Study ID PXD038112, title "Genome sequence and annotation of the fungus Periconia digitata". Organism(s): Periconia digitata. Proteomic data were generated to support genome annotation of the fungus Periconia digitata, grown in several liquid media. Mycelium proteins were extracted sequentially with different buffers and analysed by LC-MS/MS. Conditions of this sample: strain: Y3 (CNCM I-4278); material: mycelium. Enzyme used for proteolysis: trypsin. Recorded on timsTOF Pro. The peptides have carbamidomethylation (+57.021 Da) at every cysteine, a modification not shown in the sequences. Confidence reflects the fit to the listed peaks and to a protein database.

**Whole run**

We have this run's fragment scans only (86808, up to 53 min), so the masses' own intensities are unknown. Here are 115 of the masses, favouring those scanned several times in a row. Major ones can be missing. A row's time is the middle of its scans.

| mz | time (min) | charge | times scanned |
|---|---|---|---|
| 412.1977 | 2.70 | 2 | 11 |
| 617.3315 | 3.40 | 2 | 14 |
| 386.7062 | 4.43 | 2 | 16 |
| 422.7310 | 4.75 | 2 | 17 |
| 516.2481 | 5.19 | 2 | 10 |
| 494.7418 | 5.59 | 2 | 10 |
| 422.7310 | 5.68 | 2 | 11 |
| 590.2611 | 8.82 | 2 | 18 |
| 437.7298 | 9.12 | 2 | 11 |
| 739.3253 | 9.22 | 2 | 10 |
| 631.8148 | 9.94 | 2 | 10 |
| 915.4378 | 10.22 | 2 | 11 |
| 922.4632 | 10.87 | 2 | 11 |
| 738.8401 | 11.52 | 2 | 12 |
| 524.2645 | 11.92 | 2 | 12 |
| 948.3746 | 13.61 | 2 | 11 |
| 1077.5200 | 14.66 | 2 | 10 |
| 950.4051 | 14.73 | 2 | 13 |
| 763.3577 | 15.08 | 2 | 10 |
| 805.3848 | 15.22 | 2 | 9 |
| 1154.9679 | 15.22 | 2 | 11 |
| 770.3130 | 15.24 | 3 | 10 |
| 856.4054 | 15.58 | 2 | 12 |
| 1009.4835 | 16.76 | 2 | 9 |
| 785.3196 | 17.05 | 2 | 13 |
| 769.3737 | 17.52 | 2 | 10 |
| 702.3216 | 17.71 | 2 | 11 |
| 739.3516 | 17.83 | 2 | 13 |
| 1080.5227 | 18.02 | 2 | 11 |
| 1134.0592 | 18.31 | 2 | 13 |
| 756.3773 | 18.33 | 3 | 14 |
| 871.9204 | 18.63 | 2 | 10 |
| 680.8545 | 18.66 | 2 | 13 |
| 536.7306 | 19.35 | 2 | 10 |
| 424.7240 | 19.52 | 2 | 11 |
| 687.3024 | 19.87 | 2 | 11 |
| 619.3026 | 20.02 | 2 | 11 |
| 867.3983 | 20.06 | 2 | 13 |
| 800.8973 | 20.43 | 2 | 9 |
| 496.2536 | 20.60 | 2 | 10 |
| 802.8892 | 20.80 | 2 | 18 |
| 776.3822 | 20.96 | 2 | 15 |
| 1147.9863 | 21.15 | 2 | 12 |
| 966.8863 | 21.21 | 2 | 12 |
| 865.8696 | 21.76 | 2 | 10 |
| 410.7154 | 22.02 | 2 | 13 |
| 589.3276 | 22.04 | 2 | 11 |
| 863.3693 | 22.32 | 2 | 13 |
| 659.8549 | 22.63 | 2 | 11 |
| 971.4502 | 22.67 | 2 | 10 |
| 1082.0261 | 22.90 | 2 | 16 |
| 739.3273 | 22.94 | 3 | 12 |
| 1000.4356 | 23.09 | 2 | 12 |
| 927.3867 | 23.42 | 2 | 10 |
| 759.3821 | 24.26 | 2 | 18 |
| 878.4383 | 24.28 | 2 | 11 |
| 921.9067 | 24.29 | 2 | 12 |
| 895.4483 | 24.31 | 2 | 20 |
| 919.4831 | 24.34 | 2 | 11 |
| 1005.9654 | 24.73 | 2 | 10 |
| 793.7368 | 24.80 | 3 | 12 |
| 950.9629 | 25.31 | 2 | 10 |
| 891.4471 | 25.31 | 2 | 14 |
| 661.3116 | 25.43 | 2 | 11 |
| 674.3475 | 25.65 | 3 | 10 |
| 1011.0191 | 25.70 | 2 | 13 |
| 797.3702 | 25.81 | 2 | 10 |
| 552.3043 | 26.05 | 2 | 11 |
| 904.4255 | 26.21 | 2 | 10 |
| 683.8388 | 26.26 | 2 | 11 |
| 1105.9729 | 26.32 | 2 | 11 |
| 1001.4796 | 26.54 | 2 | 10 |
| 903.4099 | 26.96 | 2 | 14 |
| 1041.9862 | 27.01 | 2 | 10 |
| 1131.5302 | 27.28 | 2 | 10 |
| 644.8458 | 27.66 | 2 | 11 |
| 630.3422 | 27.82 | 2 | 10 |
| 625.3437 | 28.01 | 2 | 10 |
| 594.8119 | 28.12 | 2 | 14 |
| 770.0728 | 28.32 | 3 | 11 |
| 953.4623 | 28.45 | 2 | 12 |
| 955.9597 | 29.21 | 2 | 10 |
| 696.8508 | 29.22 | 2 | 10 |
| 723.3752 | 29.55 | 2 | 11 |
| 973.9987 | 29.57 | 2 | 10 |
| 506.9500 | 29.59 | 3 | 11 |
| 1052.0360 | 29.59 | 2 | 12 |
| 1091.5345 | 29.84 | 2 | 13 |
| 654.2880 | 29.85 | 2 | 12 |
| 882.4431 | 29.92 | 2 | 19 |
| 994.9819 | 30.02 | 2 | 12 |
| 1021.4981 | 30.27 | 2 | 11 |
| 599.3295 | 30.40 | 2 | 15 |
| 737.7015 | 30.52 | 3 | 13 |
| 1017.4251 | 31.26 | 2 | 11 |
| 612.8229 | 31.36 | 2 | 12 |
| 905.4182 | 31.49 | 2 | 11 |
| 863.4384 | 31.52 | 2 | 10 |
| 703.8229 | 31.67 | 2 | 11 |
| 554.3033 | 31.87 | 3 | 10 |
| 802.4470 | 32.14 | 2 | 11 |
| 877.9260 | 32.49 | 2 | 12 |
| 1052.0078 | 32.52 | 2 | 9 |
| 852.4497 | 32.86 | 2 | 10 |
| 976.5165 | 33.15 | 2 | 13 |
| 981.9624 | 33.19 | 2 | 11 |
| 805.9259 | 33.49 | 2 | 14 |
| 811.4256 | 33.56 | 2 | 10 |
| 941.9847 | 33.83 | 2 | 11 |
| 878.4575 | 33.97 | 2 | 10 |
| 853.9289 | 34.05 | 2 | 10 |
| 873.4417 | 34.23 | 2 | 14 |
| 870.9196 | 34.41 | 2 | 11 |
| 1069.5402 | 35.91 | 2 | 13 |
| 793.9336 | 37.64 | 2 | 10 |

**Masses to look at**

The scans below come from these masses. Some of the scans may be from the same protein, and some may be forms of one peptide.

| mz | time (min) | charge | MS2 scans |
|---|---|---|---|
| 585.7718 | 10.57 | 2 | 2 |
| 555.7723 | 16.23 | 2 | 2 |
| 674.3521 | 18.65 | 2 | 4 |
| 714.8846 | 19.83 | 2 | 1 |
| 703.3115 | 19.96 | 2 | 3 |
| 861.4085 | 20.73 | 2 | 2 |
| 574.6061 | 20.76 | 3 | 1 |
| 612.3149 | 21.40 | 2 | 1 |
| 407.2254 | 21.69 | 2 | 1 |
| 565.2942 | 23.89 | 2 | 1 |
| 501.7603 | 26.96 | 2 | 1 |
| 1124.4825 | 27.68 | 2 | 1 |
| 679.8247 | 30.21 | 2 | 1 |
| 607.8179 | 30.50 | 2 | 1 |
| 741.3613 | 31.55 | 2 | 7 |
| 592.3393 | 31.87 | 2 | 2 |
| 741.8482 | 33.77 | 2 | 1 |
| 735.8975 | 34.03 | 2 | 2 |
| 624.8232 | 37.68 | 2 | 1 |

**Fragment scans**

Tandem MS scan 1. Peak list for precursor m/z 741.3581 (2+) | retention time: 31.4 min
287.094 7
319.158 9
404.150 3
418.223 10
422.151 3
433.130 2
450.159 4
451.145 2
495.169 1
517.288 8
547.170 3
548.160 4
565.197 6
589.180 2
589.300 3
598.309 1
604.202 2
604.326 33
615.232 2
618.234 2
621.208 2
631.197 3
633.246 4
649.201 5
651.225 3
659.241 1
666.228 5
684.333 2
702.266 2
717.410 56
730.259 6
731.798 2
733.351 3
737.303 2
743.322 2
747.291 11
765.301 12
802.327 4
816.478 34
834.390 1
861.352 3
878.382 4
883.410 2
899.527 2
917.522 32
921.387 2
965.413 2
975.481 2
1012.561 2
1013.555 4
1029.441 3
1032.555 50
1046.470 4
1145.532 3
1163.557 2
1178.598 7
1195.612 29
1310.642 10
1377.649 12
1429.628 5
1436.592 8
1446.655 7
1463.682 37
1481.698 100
Proposed peptide: NGDYDTVLSVVGDK (confidence 0.99)
Matched peaks: y_3 (319.16) | y_4 (418.22) | y_5 (517.29) | y_6 (604.33) | y_7 (717.41) | y_8 (816.48) | y_9 (917.52) | y_10 (1032.56) | y_11 (1195.61) | y_11(2+) (598.31) | y_12 (1310.64) | y_13(2+) (684.33) | b_3 (287.09) | b_4 (450.16) | b_6 (666.23) | b_7 (765.30) | b_8 (878.38) | b_9 (965.41) | b_11 (1163.56) | y_11-17 (1178.60) | y_11-18(2+) (589.30) | b_4-17 (433.13) | b_5-18 (547.17) | b_5-17 (548.16) | b_6-17 (649.20) | b_7-18 (747.29) | b_8-17 (861.35) | b_10-18 (1046.47) | b_11-18 (1145.53) | a_7 (737.30) | precursor (1481.70) | int(GDYD) (451.15) | int(DYDT) (495.17)

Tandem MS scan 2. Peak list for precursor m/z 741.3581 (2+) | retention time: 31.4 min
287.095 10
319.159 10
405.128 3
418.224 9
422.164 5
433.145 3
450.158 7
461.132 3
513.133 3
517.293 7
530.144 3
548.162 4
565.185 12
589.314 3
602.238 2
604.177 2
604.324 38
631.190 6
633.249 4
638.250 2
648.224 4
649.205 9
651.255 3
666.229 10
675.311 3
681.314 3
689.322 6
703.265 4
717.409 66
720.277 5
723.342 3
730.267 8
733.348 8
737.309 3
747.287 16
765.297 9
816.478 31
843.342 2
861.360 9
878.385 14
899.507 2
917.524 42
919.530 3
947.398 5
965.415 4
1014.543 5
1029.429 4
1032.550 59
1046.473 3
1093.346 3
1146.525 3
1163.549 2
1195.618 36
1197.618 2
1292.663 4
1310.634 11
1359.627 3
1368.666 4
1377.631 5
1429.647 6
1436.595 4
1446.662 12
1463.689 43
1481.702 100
Same precursor as scan 1 and at about the same time. Recurring here: that scan's y_5, y_6, y_7, y_8, y_9, y_10, y_11 and y_12.
Proposed peptide: NGDYDTVLSVVGDK (confidence 0.99)
Matched peaks: y_3 (319.16) | y_4 (418.22) | y_5 (517.29) | y_6 (604.32) | y_7 (717.41) | y_8 (816.48) | y_9 (917.52) | y_10 (1032.55) | y_11 (1195.62) | y_12 (1310.63) | b_3 (287.10) | b_4 (450.16) | b_5 (565.19) | b_6 (666.23) | b_7 (765.30) | b_8 (878.39) | b_9 (965.42) | b_11 (1163.55) | y_9-18 (899.51) | y_10-18 (1014.54) | b_5-17 (548.16) | b_6-18 (648.22) | b_6-17 (649.21) | b_7-18 (747.29) | b_8-17 (861.36) | b_9-18 (947.40) | b_10-18 (1046.47) | b_11-17 (1146.53) | a_4 (422.16) | a_7 (737.31) | precursor (1481.70)

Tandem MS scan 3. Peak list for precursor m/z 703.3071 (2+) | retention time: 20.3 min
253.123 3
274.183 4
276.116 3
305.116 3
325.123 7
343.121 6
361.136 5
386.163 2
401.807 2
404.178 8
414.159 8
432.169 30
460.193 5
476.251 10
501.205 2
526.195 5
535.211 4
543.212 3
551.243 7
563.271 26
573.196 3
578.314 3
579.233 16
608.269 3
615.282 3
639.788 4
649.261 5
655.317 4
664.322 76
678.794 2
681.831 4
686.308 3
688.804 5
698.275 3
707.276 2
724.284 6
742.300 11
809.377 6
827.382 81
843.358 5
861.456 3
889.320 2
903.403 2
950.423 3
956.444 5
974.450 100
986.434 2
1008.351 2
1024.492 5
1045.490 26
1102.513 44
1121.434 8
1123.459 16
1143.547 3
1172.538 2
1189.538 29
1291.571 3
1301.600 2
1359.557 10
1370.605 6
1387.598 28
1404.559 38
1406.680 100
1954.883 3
Proposed peptide: DTSGAFYTSSDVR (confidence 0.99)
Matched peaks: y_2 (274.18) | y_4 (476.25) | y_5 (563.27) | y_6 (664.32) | y_7 (827.38) | y_8 (974.45) | y_9 (1045.49) | y_10 (1102.51) | y_11 (1189.54) | b_4 (361.14) | b_5 (432.17) | b_6 (579.23) | b_7 (742.30) | b_8 (843.36) | y_7-18 (809.38) | y_8-18 (956.44) | b_4-18 (343.12) | b_5-18 (414.16) | b_7-18 (724.28) | a_3 (276.12) | a_5 (404.18) | a_6 (551.24)

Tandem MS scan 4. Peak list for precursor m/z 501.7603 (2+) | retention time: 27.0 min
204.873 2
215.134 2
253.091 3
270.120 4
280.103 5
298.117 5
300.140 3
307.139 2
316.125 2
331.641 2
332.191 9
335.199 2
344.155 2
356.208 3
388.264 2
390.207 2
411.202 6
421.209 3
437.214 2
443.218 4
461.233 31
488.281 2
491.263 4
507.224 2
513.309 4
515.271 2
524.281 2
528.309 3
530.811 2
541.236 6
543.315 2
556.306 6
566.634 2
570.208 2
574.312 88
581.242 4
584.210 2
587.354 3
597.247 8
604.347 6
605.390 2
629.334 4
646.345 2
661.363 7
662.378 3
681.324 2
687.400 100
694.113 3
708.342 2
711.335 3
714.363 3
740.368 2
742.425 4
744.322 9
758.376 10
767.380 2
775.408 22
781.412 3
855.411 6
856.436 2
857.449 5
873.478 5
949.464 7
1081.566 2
Proposed peptide: EWLLENAK (confidence 0.99)
Matched peaks: y_3 (332.19) | y_4 (461.23) | y_5 (574.31) | y_6 (687.40) | y_7 (873.48) | b_2 (316.13) | y_4-18 (443.22) | y_5-18 (556.31) | y_6-18(2+) (335.20) | b_2-18 (298.12) | b_3-18 (411.20) | b_4-18 (524.28)

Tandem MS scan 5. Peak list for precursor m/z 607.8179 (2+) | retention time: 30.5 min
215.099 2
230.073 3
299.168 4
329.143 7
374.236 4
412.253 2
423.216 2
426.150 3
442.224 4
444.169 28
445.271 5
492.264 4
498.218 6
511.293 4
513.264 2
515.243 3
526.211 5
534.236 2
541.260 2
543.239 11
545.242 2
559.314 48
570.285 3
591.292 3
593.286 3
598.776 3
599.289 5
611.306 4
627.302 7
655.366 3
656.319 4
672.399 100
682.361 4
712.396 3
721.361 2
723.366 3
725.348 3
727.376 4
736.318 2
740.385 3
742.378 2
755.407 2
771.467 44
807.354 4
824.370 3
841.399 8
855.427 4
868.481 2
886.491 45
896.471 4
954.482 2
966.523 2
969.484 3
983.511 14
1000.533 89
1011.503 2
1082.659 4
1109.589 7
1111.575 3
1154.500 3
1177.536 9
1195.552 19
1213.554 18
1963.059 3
Proposed peptide: DVNDVINAINK (confidence 0.99)
Matched peaks: y_3 (374.24) | y_4 (445.27) | y_5 (559.31) | y_6 (672.40) | y_7 (771.47) | y_8 (886.49) | y_9 (1000.53) | b_2 (215.10) | b_3 (329.14) | b_4 (444.17) | b_5 (543.24) | b_6 (656.32) | b_8 (841.40) | b_9 (954.48) | y_6-17 (655.37) | y_8-18 (868.48) | y_9-17 (983.51) | b_5-17 (526.21) | b_8-17 (824.37) | a_5 (515.24) | int(ND) (230.07) | int(INA) (299.17) | int(INAI) (412.25) | int(NDVI) (442.22)

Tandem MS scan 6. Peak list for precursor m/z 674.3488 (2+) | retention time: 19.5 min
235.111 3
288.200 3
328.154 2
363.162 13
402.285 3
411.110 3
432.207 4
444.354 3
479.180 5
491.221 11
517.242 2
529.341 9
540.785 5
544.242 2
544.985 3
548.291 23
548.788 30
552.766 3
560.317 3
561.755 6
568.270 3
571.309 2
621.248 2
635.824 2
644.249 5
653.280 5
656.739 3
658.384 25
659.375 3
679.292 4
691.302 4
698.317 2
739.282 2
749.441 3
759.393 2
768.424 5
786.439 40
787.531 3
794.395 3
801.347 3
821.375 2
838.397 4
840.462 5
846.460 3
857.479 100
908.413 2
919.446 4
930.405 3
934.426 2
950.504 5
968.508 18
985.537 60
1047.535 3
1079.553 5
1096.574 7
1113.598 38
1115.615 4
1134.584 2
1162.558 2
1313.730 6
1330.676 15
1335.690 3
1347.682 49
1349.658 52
Proposed peptide: SFQQAQEQIIR (confidence 0.99)
Matched peaks: y_2 (288.20) | y_4 (529.34) | y_5 (658.38) | y_6 (786.44) | y_7 (857.48) | y_8 (985.54) | y_9 (1113.60) | b_3 (363.16) | b_4 (491.22) | y_6-18 (768.42) | y_7-17 (840.46) | y_8-17 (968.51) | y_9-17 (1096.57) | y_9-18(2+) (548.29) | y_9-17(2+) (548.79) | b_5-18 (544.24) | b_7-18 (801.35)

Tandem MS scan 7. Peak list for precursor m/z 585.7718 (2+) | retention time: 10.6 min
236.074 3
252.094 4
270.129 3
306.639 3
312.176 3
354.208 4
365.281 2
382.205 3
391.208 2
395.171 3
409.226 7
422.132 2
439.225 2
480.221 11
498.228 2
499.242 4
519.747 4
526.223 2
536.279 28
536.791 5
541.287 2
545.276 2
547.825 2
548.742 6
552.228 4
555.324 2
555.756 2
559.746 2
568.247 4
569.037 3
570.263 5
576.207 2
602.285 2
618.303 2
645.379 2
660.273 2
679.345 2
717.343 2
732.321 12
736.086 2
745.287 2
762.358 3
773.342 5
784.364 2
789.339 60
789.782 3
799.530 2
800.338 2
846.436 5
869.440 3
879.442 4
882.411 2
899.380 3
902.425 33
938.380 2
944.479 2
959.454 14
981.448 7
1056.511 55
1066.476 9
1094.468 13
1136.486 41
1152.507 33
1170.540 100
Proposed peptide: NPGLGYCPHR (confidence 0.99)
Matched peaks: y_2 (312.18) | y_3 (409.23) | y_5 (732.32) | y_6 (789.34) | y_6(2+) (395.17) | y_7 (902.43) | y_8 (959.45) | y_8(2+) (480.22) | y_9 (1056.51) | b_4 (382.21) | b_5 (439.23) | b_6 (602.29) | y_4-17 (552.23) | b_3-17 (252.09) | b_7-17 (745.29) | a_4 (354.21) | precursor (1170.54)

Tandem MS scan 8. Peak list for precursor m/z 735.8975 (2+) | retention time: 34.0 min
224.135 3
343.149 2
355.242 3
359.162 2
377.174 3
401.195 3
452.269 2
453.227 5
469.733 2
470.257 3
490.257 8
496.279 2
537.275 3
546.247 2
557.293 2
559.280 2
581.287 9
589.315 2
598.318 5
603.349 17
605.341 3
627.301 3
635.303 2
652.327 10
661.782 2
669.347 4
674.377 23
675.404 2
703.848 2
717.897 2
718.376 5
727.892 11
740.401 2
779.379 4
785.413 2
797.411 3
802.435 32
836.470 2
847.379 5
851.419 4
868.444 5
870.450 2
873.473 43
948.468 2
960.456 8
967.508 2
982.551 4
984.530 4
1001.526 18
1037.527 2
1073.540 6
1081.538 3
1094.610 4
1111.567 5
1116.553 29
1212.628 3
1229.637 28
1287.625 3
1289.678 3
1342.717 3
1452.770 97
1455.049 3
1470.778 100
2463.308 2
Proposed peptide: QLIDQAQALLDSR (confidence 0.99)
Matched peaks: y_3 (377.17) | y_4 (490.26) | y_6 (674.38) | y_7 (802.44) | y_8 (873.47) | y_9 (1001.53) | y_10 (1116.55) | y_11 (1229.64) | y_12 (1342.72) | b_4 (470.26) | b_5 (598.32) | b_6 (669.35) | b_7 (797.41) | b_8 (868.44) | b_10 (1094.61) | y_3-18 (359.16) | y_7-17 (785.41) | b_2-18 (224.14) | b_4-17 (453.23) | b_5-17 (581.29) | b_6-17 (652.33) | b_8-17 (851.42) | precursor (1470.78)

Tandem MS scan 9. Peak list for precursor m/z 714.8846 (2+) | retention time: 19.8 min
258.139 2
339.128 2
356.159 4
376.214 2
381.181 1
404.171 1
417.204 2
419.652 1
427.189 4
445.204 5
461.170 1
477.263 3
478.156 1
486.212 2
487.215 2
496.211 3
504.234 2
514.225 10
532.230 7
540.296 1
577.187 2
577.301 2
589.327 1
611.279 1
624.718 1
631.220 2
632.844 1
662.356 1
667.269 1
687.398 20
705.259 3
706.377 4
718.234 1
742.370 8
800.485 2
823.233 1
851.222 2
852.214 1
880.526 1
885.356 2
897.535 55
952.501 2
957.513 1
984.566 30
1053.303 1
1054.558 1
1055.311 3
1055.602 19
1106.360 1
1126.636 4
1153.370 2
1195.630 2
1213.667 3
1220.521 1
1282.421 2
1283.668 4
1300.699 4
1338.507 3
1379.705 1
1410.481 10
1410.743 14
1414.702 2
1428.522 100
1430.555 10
Proposed peptide: GASSAASPLPITQTK (confidence 0.99)
Matched peaks: y_3 (376.21) | y_4 (477.26) | y_6 (687.40) | y_7 (800.49) | y_8 (897.54) | y_9 (984.57) | y_10 (1055.60) | y_11 (1126.64) | y_12 (1213.67) | y_13 (1300.70) | b_6 (445.20) | b_7 (532.23) | b_9 (742.37) | b_11 (952.50) | y_13-17 (1283.67) | b_6-18 (427.19) | b_7-18 (514.23) | b_8-18 (611.28) | a_6 (417.20) | a_7 (504.23) | precursor-17(2+) (706.38)

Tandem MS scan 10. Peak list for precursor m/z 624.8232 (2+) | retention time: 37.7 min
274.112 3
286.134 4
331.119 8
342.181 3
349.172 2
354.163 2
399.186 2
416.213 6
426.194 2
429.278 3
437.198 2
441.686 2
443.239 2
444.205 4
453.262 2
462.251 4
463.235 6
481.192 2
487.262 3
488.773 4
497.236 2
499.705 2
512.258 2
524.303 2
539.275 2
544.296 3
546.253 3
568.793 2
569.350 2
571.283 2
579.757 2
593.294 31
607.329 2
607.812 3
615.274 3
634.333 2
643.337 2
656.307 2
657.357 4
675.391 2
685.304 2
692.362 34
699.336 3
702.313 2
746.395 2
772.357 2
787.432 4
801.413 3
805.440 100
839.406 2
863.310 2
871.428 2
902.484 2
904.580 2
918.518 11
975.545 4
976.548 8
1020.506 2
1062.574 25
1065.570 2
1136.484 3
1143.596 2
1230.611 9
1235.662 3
Proposed peptide: DASGILVMLSDK (confidence 0.99)
Matched peaks: y_3 (349.17) | y_4 (462.25) | y_5 (593.29) | y_6 (692.36) | y_7 (805.44) | y_8 (918.52) | y_9 (975.55) | y_10 (1062.57) | b_4 (331.12) | b_5 (444.21) | y_7-18 (787.43) | b_5-18 (426.19) | b_6-18 (539.28) | a_5 (416.21)

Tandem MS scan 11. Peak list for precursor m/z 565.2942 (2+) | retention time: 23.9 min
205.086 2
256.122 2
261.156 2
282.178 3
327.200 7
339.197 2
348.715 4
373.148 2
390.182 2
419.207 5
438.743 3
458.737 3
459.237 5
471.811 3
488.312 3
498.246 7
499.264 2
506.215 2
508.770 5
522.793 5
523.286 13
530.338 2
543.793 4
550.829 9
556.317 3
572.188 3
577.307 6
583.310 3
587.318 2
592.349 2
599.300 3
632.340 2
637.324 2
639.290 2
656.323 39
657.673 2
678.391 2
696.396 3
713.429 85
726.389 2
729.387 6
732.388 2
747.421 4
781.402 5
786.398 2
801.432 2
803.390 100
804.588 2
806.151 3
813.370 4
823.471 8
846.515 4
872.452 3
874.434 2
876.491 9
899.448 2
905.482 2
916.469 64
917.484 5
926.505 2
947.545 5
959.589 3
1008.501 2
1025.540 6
Proposed peptide: NVLFGTWHR (confidence 0.99)
Matched peaks: y_3 (498.25) | y_4 (599.30) | y_5 (656.32) | y_6 (803.39) | y_7 (916.47) | y_7(2+) (458.74) | b_3 (327.20) | b_6 (632.34) | y_5-17 (639.29) | y_7-17 (899.45) | y_8-18(2+) (499.26) | int(LF) (261.16)

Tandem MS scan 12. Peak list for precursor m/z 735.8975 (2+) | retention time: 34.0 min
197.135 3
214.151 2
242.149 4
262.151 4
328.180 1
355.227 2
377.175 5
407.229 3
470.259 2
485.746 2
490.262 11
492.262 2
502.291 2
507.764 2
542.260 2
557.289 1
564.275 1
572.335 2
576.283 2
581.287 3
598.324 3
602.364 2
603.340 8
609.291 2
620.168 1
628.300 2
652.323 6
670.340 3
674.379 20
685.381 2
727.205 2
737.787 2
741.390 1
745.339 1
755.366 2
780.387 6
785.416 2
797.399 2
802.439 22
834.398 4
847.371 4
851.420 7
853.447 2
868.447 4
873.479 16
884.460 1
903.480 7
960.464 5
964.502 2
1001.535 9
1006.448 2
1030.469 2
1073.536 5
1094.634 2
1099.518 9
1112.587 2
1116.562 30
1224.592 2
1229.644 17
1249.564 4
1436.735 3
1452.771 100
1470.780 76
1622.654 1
Same precursor as scan 8 and at about the same time. The peaks in common include that scan's y_3, y_4, y_6, y_7, y_8, y_9, y_10 and y_11.
Proposed peptide: QLIDQAQALLDSR (confidence 0.99)
Matched peaks: y_2 (262.15) | y_3 (377.18) | y_4 (490.26) | y_5 (603.34) | y_6 (674.38) | y_7 (802.44) | y_8 (873.48) | y_9 (1001.54) | y_10 (1116.56) | y_11 (1229.64) | b_2 (242.15) | b_3 (355.23) | b_4 (470.26) | b_5 (598.32) | b_8 (868.45) | b_10 (1094.63) | y_7-17 (785.42) | y_9-18(2+) (492.26) | y_10-17 (1099.52) | b_5-17 (581.29) | b_6-17 (652.32) | b_7-17 (780.39) | b_8-17 (851.42) | b_9-17 (964.50) | a_2 (214.15) | precursor (1470.78)

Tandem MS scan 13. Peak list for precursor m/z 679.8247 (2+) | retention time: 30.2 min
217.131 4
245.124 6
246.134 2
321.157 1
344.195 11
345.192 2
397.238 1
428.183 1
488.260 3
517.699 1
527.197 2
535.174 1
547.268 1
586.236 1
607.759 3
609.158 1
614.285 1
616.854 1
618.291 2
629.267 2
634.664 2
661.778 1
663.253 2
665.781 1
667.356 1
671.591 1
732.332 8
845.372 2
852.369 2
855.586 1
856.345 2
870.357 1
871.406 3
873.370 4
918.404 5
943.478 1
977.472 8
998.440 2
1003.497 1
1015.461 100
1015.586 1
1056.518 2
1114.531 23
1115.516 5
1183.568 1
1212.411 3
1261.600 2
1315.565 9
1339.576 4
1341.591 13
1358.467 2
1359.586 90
Proposed peptide: PFVPWNEPNMK (confidence 0.99)
Matched peaks: y_5 (618.29) | y_6 (732.33) | y_7 (918.40) | y_8 (1015.46) | y_9 (1114.53) | y_10 (1261.60) | b_2 (245.12) | b_3 (344.20) | y_8-17 (998.44) | a_2 (217.13)

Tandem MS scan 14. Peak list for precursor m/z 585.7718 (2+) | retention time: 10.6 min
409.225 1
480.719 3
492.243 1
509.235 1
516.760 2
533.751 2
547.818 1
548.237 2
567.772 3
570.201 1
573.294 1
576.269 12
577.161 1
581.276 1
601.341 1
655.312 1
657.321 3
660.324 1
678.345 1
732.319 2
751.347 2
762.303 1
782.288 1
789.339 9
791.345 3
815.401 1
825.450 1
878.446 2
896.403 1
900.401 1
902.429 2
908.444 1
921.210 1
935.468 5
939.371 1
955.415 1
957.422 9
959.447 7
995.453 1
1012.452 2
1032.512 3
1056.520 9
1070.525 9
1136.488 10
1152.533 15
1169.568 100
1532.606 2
Same precursor as scan 7 and at about the same time. Recurring here: scan 7's y_3, y_5, y_6, y_7, y_8 and y_9.
Proposed peptide: NPGLGYCPHR (confidence 0.90)
Matched peaks: y_3 (409.23) | y_5 (732.32) | y_6 (789.34) | y_7 (902.43) | y_8 (959.45) | y_9 (1056.52)

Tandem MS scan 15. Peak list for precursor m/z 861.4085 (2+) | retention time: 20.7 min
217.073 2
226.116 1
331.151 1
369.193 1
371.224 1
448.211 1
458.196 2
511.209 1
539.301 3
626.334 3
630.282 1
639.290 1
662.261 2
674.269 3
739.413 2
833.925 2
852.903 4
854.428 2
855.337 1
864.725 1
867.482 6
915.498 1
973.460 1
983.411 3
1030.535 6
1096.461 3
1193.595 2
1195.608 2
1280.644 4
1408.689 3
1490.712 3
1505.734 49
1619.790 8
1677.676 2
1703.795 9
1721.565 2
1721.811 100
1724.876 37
Proposed peptide: TDPQSYYQISGIHGR (confidence 0.99)
Matched peaks: y_3 (369.19) | y_5 (539.30) | y_6 (626.33) | y_7 (739.41) | y_8 (867.48) | y_9 (1030.54) | y_10 (1193.60) | y_11 (1280.64) | y_12 (1408.69) | y_13 (1505.73) | b_7 (855.34) | b_8 (983.41) | b_13 (1490.71) | b_5-18 (511.21) | b_6-18 (674.27) | precursor-17(2+) (852.90) | precursor (1721.81) | int(ISGI) (371.22)

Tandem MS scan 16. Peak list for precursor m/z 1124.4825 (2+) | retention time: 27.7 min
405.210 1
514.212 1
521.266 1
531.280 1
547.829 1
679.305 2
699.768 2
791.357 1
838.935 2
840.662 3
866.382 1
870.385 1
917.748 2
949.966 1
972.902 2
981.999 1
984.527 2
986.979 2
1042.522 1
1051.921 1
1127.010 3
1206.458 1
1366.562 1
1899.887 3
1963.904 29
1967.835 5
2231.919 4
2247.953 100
Proposed peptide: SFVASGSMDSNTAQWSQGEMK (confidence 0.60)
Matched peaks: y_6 (679.31) | b_4 (405.21) | b_14-17 (1366.56) | precursor (2247.95)

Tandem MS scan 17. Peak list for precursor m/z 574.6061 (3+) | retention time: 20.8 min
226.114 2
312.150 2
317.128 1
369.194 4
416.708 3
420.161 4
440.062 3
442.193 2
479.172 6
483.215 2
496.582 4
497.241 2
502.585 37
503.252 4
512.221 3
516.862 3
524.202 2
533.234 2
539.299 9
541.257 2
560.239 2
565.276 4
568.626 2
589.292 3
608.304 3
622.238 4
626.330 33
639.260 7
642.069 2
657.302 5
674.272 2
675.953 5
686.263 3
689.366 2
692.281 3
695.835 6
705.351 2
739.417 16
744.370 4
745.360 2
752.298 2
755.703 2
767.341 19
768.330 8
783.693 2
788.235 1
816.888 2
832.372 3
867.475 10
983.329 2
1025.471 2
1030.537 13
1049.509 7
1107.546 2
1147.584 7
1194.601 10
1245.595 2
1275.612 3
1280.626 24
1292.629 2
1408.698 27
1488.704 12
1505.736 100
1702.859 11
The same neutral mass as scan 15, at another charge and at about the same time. Shared peaks include scan 15's y_5, y_6, y_7, y_8, y_9, y_11, y_12 and y_13.
Proposed peptide: TDPQSYYQISGIHGR (confidence 0.99)
Matched peaks: y_3 (369.19) | y_5 (539.30) | y_6 (626.33) | y_7 (739.42) | y_8 (867.48) | y_9 (1030.54) | y_11 (1280.63) | y_12 (1408.70) | y_13 (1505.74) | y_13(3+) (502.59) | b_4 (442.19) | b_6 (692.28) | y_12-18(2+) (695.84) | y_13-17 (1488.70) | y_13-18(2+) (744.37) | b_6-18 (674.27)

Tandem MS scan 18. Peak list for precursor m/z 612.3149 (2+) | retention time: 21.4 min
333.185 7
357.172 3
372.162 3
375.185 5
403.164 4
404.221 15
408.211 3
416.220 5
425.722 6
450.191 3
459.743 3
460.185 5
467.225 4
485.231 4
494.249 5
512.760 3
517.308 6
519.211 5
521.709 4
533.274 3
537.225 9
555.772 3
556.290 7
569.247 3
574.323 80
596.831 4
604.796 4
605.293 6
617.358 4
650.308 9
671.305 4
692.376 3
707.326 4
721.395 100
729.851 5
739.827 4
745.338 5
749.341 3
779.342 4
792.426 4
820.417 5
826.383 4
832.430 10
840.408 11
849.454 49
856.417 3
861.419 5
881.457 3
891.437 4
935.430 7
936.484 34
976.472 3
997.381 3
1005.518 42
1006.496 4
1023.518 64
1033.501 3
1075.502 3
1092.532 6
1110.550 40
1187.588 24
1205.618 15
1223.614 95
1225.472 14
Proposed peptide: ISSSQFGLATGR (confidence 0.99)
Matched peaks: y_3 (333.19) | y_4 (404.22) | y_5 (517.31) | y_6 (574.32) | y_7 (721.40) | y_8 (849.45) | y_9 (936.48) | y_10 (1023.52) | y_11 (1110.55) | y_11(2+) (555.77) | b_4 (375.19) | b_6 (650.31) | b_7 (707.33) | b_8 (820.42) | b_9 (891.44) | y_8-17 (832.43) | y_8-18(2+) (416.22) | y_9-18(2+) (459.74) | y_10-18 (1005.52) | y_10-17 (1006.50) | y_11-18 (1092.53) | b_4-18 (357.17) | b_5-18 (485.23)

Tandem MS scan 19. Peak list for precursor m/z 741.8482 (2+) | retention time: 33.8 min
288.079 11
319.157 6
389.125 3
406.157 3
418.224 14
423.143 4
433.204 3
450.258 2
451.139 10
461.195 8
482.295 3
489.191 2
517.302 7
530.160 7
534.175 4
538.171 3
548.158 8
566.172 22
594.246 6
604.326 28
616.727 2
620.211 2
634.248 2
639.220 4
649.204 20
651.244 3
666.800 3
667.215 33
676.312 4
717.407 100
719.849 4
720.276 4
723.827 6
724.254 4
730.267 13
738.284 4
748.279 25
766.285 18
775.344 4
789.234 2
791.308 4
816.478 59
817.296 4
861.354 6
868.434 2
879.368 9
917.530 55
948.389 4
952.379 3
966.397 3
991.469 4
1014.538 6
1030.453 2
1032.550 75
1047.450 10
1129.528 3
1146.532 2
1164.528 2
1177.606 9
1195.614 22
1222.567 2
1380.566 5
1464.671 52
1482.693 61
Against scan 1, the neutral mass is about 0.98 Da heavier. Recurring here: scan 1's y_3, y_4, y_6, y_7, y_8, y_9, y_10 and y_11. Shifted by that mass: that scan's b_3 to 288.08, b_4 to 451.14, b_6 to 667.22, b_7 to 766.29, b_8 to 879.37.
Proposed peptide: N(+0.98)GDYDTVLSVVGDK (confidence 0.99)
Matched peaks: y_3 (319.16) | y_4 (418.22) | y_5 (517.30) | y_6 (604.33) | y_7 (717.41) | y_8 (816.48) | y_9 (917.53) | y_10 (1032.55) | y_11 (1195.61) | b_3 (288.08) | b_4 (451.14) | b_5 (566.17) | b_6 (667.22) | b_7 (766.29) | b_8 (879.37) | b_9 (966.40) | b_11 (1164.53) | y_9-18(2+) (450.26) | y_10-18 (1014.54) | y_11-18 (1177.61) | b_5-18 (548.16) | b_6-18 (649.20) | b_7-18 (748.28) | b_8-18 (861.35) | b_9-18 (948.39) | b_10-18 (1047.45) | b_11-18 (1146.53) | a_5 (538.17) | a_6 (639.22) | a_7 (738.28) | precursor (1482.69)

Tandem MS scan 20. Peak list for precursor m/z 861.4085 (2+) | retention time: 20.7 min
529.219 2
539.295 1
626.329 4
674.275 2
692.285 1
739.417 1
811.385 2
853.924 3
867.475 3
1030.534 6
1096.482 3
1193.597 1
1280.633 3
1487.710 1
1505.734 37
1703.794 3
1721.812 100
Same precursor as scan 15 and at about the same time. Recurring here: scan 15's y_5, y_6, y_7, y_8, y_9, y_10, y_11 and y_13.
Proposed peptide: TDPQSYYQISGIHGR (confidence 0.99)
Matched peaks: y_5 (539.30) | y_6 (626.33) | y_7 (739.42) | y_8 (867.48) | y_9 (1030.53) | y_10 (1193.60) | y_11 (1280.63) | y_13 (1505.73) | b_5 (529.22) | b_6 (692.29) | b_9 (1096.48) | y_13-18 (1487.71) | b_6-18 (674.28) | precursor (1721.81)

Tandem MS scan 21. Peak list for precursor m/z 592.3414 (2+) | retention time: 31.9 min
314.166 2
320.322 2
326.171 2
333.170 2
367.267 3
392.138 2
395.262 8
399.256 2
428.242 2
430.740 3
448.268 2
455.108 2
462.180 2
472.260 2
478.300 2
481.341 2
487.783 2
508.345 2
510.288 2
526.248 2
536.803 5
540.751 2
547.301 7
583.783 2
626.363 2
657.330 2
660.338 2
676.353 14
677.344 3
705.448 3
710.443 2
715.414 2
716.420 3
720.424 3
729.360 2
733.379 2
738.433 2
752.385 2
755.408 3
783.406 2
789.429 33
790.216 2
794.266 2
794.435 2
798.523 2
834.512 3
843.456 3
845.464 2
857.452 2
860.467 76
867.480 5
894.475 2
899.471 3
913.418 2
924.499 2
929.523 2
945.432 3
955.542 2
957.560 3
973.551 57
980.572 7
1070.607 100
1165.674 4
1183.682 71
Proposed peptide: LPIALETIEGK (confidence 0.99)
Matched peaks: y_3 (333.17) | y_5 (547.30) | y_6 (676.35) | y_7 (789.43) | y_8 (860.47) | y_8(2+) (430.74) | y_9 (973.55) | y_10 (1070.61) | b_4 (395.26) | b_5 (508.35) | b_7 (738.43) | b_9 (980.57) | y_4-18 (428.24) | y_9-18 (955.54) | b_7-18 (720.42) | a_4 (367.27) | a_7 (710.44) | precursor (1183.68)

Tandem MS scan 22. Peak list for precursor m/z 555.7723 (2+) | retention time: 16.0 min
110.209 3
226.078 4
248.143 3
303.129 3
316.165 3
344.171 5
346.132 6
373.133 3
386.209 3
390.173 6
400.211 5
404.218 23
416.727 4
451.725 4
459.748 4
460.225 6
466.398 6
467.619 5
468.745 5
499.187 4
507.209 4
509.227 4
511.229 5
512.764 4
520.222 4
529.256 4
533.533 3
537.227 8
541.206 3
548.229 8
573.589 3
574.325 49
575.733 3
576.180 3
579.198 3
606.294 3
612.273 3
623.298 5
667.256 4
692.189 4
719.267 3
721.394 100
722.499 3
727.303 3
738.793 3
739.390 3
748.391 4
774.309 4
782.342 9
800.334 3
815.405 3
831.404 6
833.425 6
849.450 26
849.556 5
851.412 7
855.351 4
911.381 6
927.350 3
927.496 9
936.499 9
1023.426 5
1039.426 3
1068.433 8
Against scan 18, this peptide measures about 113.09 Da lighter. Recurring here: scan 18's y_4, y_6, y_7 and y_8. Moved by the same mass: scan 18's b_6 to 537.23 (b_5 here).
Proposed peptide: SSSQFGLATGR (confidence 0.99)
Matched peaks: y_4 (404.22) | y_6 (574.33) | y_7 (721.39) | y_8 (849.45) | y_9(2+) (468.75) | b_5 (537.23) | y_4-18 (386.21) | b_4-17 (373.13) | int(SSQ) (303.13)

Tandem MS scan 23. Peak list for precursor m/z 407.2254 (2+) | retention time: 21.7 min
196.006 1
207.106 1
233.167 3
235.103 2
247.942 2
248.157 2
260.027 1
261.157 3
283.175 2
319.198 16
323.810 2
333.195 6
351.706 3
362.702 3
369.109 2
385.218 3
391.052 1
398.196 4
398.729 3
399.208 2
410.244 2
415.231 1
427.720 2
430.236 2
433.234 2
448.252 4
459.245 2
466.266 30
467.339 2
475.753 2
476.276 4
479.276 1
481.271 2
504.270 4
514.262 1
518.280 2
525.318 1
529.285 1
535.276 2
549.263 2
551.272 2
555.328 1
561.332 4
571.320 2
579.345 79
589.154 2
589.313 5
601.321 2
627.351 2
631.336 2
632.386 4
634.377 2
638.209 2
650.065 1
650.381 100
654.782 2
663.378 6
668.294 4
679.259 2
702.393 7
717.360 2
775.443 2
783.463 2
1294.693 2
Proposed peptide: YALFATK (confidence 0.99)
Matched peaks: y_2 (248.16) | y_3 (319.20) | y_4 (466.27) | y_5 (579.35) | y_6 (650.38) | b_2 (235.10) | y_4-18 (448.25) | y_5-18 (561.33) | y_6-18 (632.39) | int(LF) (261.16)

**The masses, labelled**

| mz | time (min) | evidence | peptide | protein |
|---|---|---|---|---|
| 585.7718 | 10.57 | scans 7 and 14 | NPGLGYCPHR | tyrosinase (A0A9W4ULZ7) |
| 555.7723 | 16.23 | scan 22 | SSSQFGLATGR | tyrosinase (A0A9W4ULZ7) |
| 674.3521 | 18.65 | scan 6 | SFQQAQEQIIR | Bromo domain-containing protein (A0A9W4U634) |
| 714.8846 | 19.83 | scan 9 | GASSAASPLPITQTK | Bromo domain-containing protein (A0A9W4U634) |
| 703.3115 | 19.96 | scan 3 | DTSGAFYTSSDVR | tyrosinase (A0A9W4ULZ7) |
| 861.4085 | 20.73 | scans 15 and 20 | TDPQSYYQISGIHGR | tyrosinase (A0A9W4ULZ7) |
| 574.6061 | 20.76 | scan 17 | TDPQSYYQISGIHGR | tyrosinase (A0A9W4ULZ7) |
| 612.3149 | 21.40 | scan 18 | ISSSQFGLATGR | tyrosinase (A0A9W4ULZ7) |
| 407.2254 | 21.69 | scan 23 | YALFATK | tyrosinase (A0A9W4ULZ7) |
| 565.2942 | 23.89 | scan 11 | NVLFGTWHR | tyrosinase (A0A9W4ULZ7) |
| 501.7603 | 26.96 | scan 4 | EWLLENAK | Glyoxylate reductase/hydroxypyruvate reductase (A0A9W4UAE4) |
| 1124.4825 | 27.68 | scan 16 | SFVASGSMDSNTAQWSQGEMK (uncertain) | tyrosinase (A0A9W4ULZ7), if the peptide is right |
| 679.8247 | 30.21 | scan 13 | PFVPWNEPNMK | tyrosinase (A0A9W4ULZ7) |
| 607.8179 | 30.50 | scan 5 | DVNDVINAINK | tyrosinase (A0A9W4ULZ7) |
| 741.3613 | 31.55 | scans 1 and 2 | NGDYDTVLSVVGDK | tyrosinase (A0A9W4ULZ7) |
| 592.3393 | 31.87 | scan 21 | LPIALETIEGK | Bromo domain-containing protein (A0A9W4U634) |
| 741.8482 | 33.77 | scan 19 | N(+0.98)GDYDTVLSVVGDK | tyrosinase (A0A9W4ULZ7) |
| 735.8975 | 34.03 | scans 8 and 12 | QLIDQAQALLDSR | Glyoxylate reductase/hydroxypyruvate reductase (A0A9W4UAE4) |
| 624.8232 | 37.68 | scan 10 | DASGILVMLSDK | Glyoxylate reductase/hydroxypyruvate reductase (A0A9W4UAE4) |

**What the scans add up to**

- Scans 1, 2, 3, 5, 7, 11, 13, 14, 15, 17, 18, 19, 20, 22 and 23: 10 peptides of tyrosinase (PDIGIT_LOCUS11558, A0A9W4ULZ7). These scans cover residues 95-139, 272-278, 284-295, 384-396, 412-422 and 580-593 of its 825 residues. Scan 16 may belong here too.
- Scans 4, 8, 10 and 12: 3 peptides of Glyoxylate reductase/hydroxypyruvate reductase (PDIGIT_LOCUS5622, A0A9W4UAE4). These scans cover residues 122-134 and 151-170 of its 449 residues.
- Scans 6, 9 and 21: 3 peptides of Bromo domain-containing protein (PDIGIT_LOCUS2110, A0A9W4U634). These scans cover residues 90-100, 243-253 and 464-478 of its 735 residues.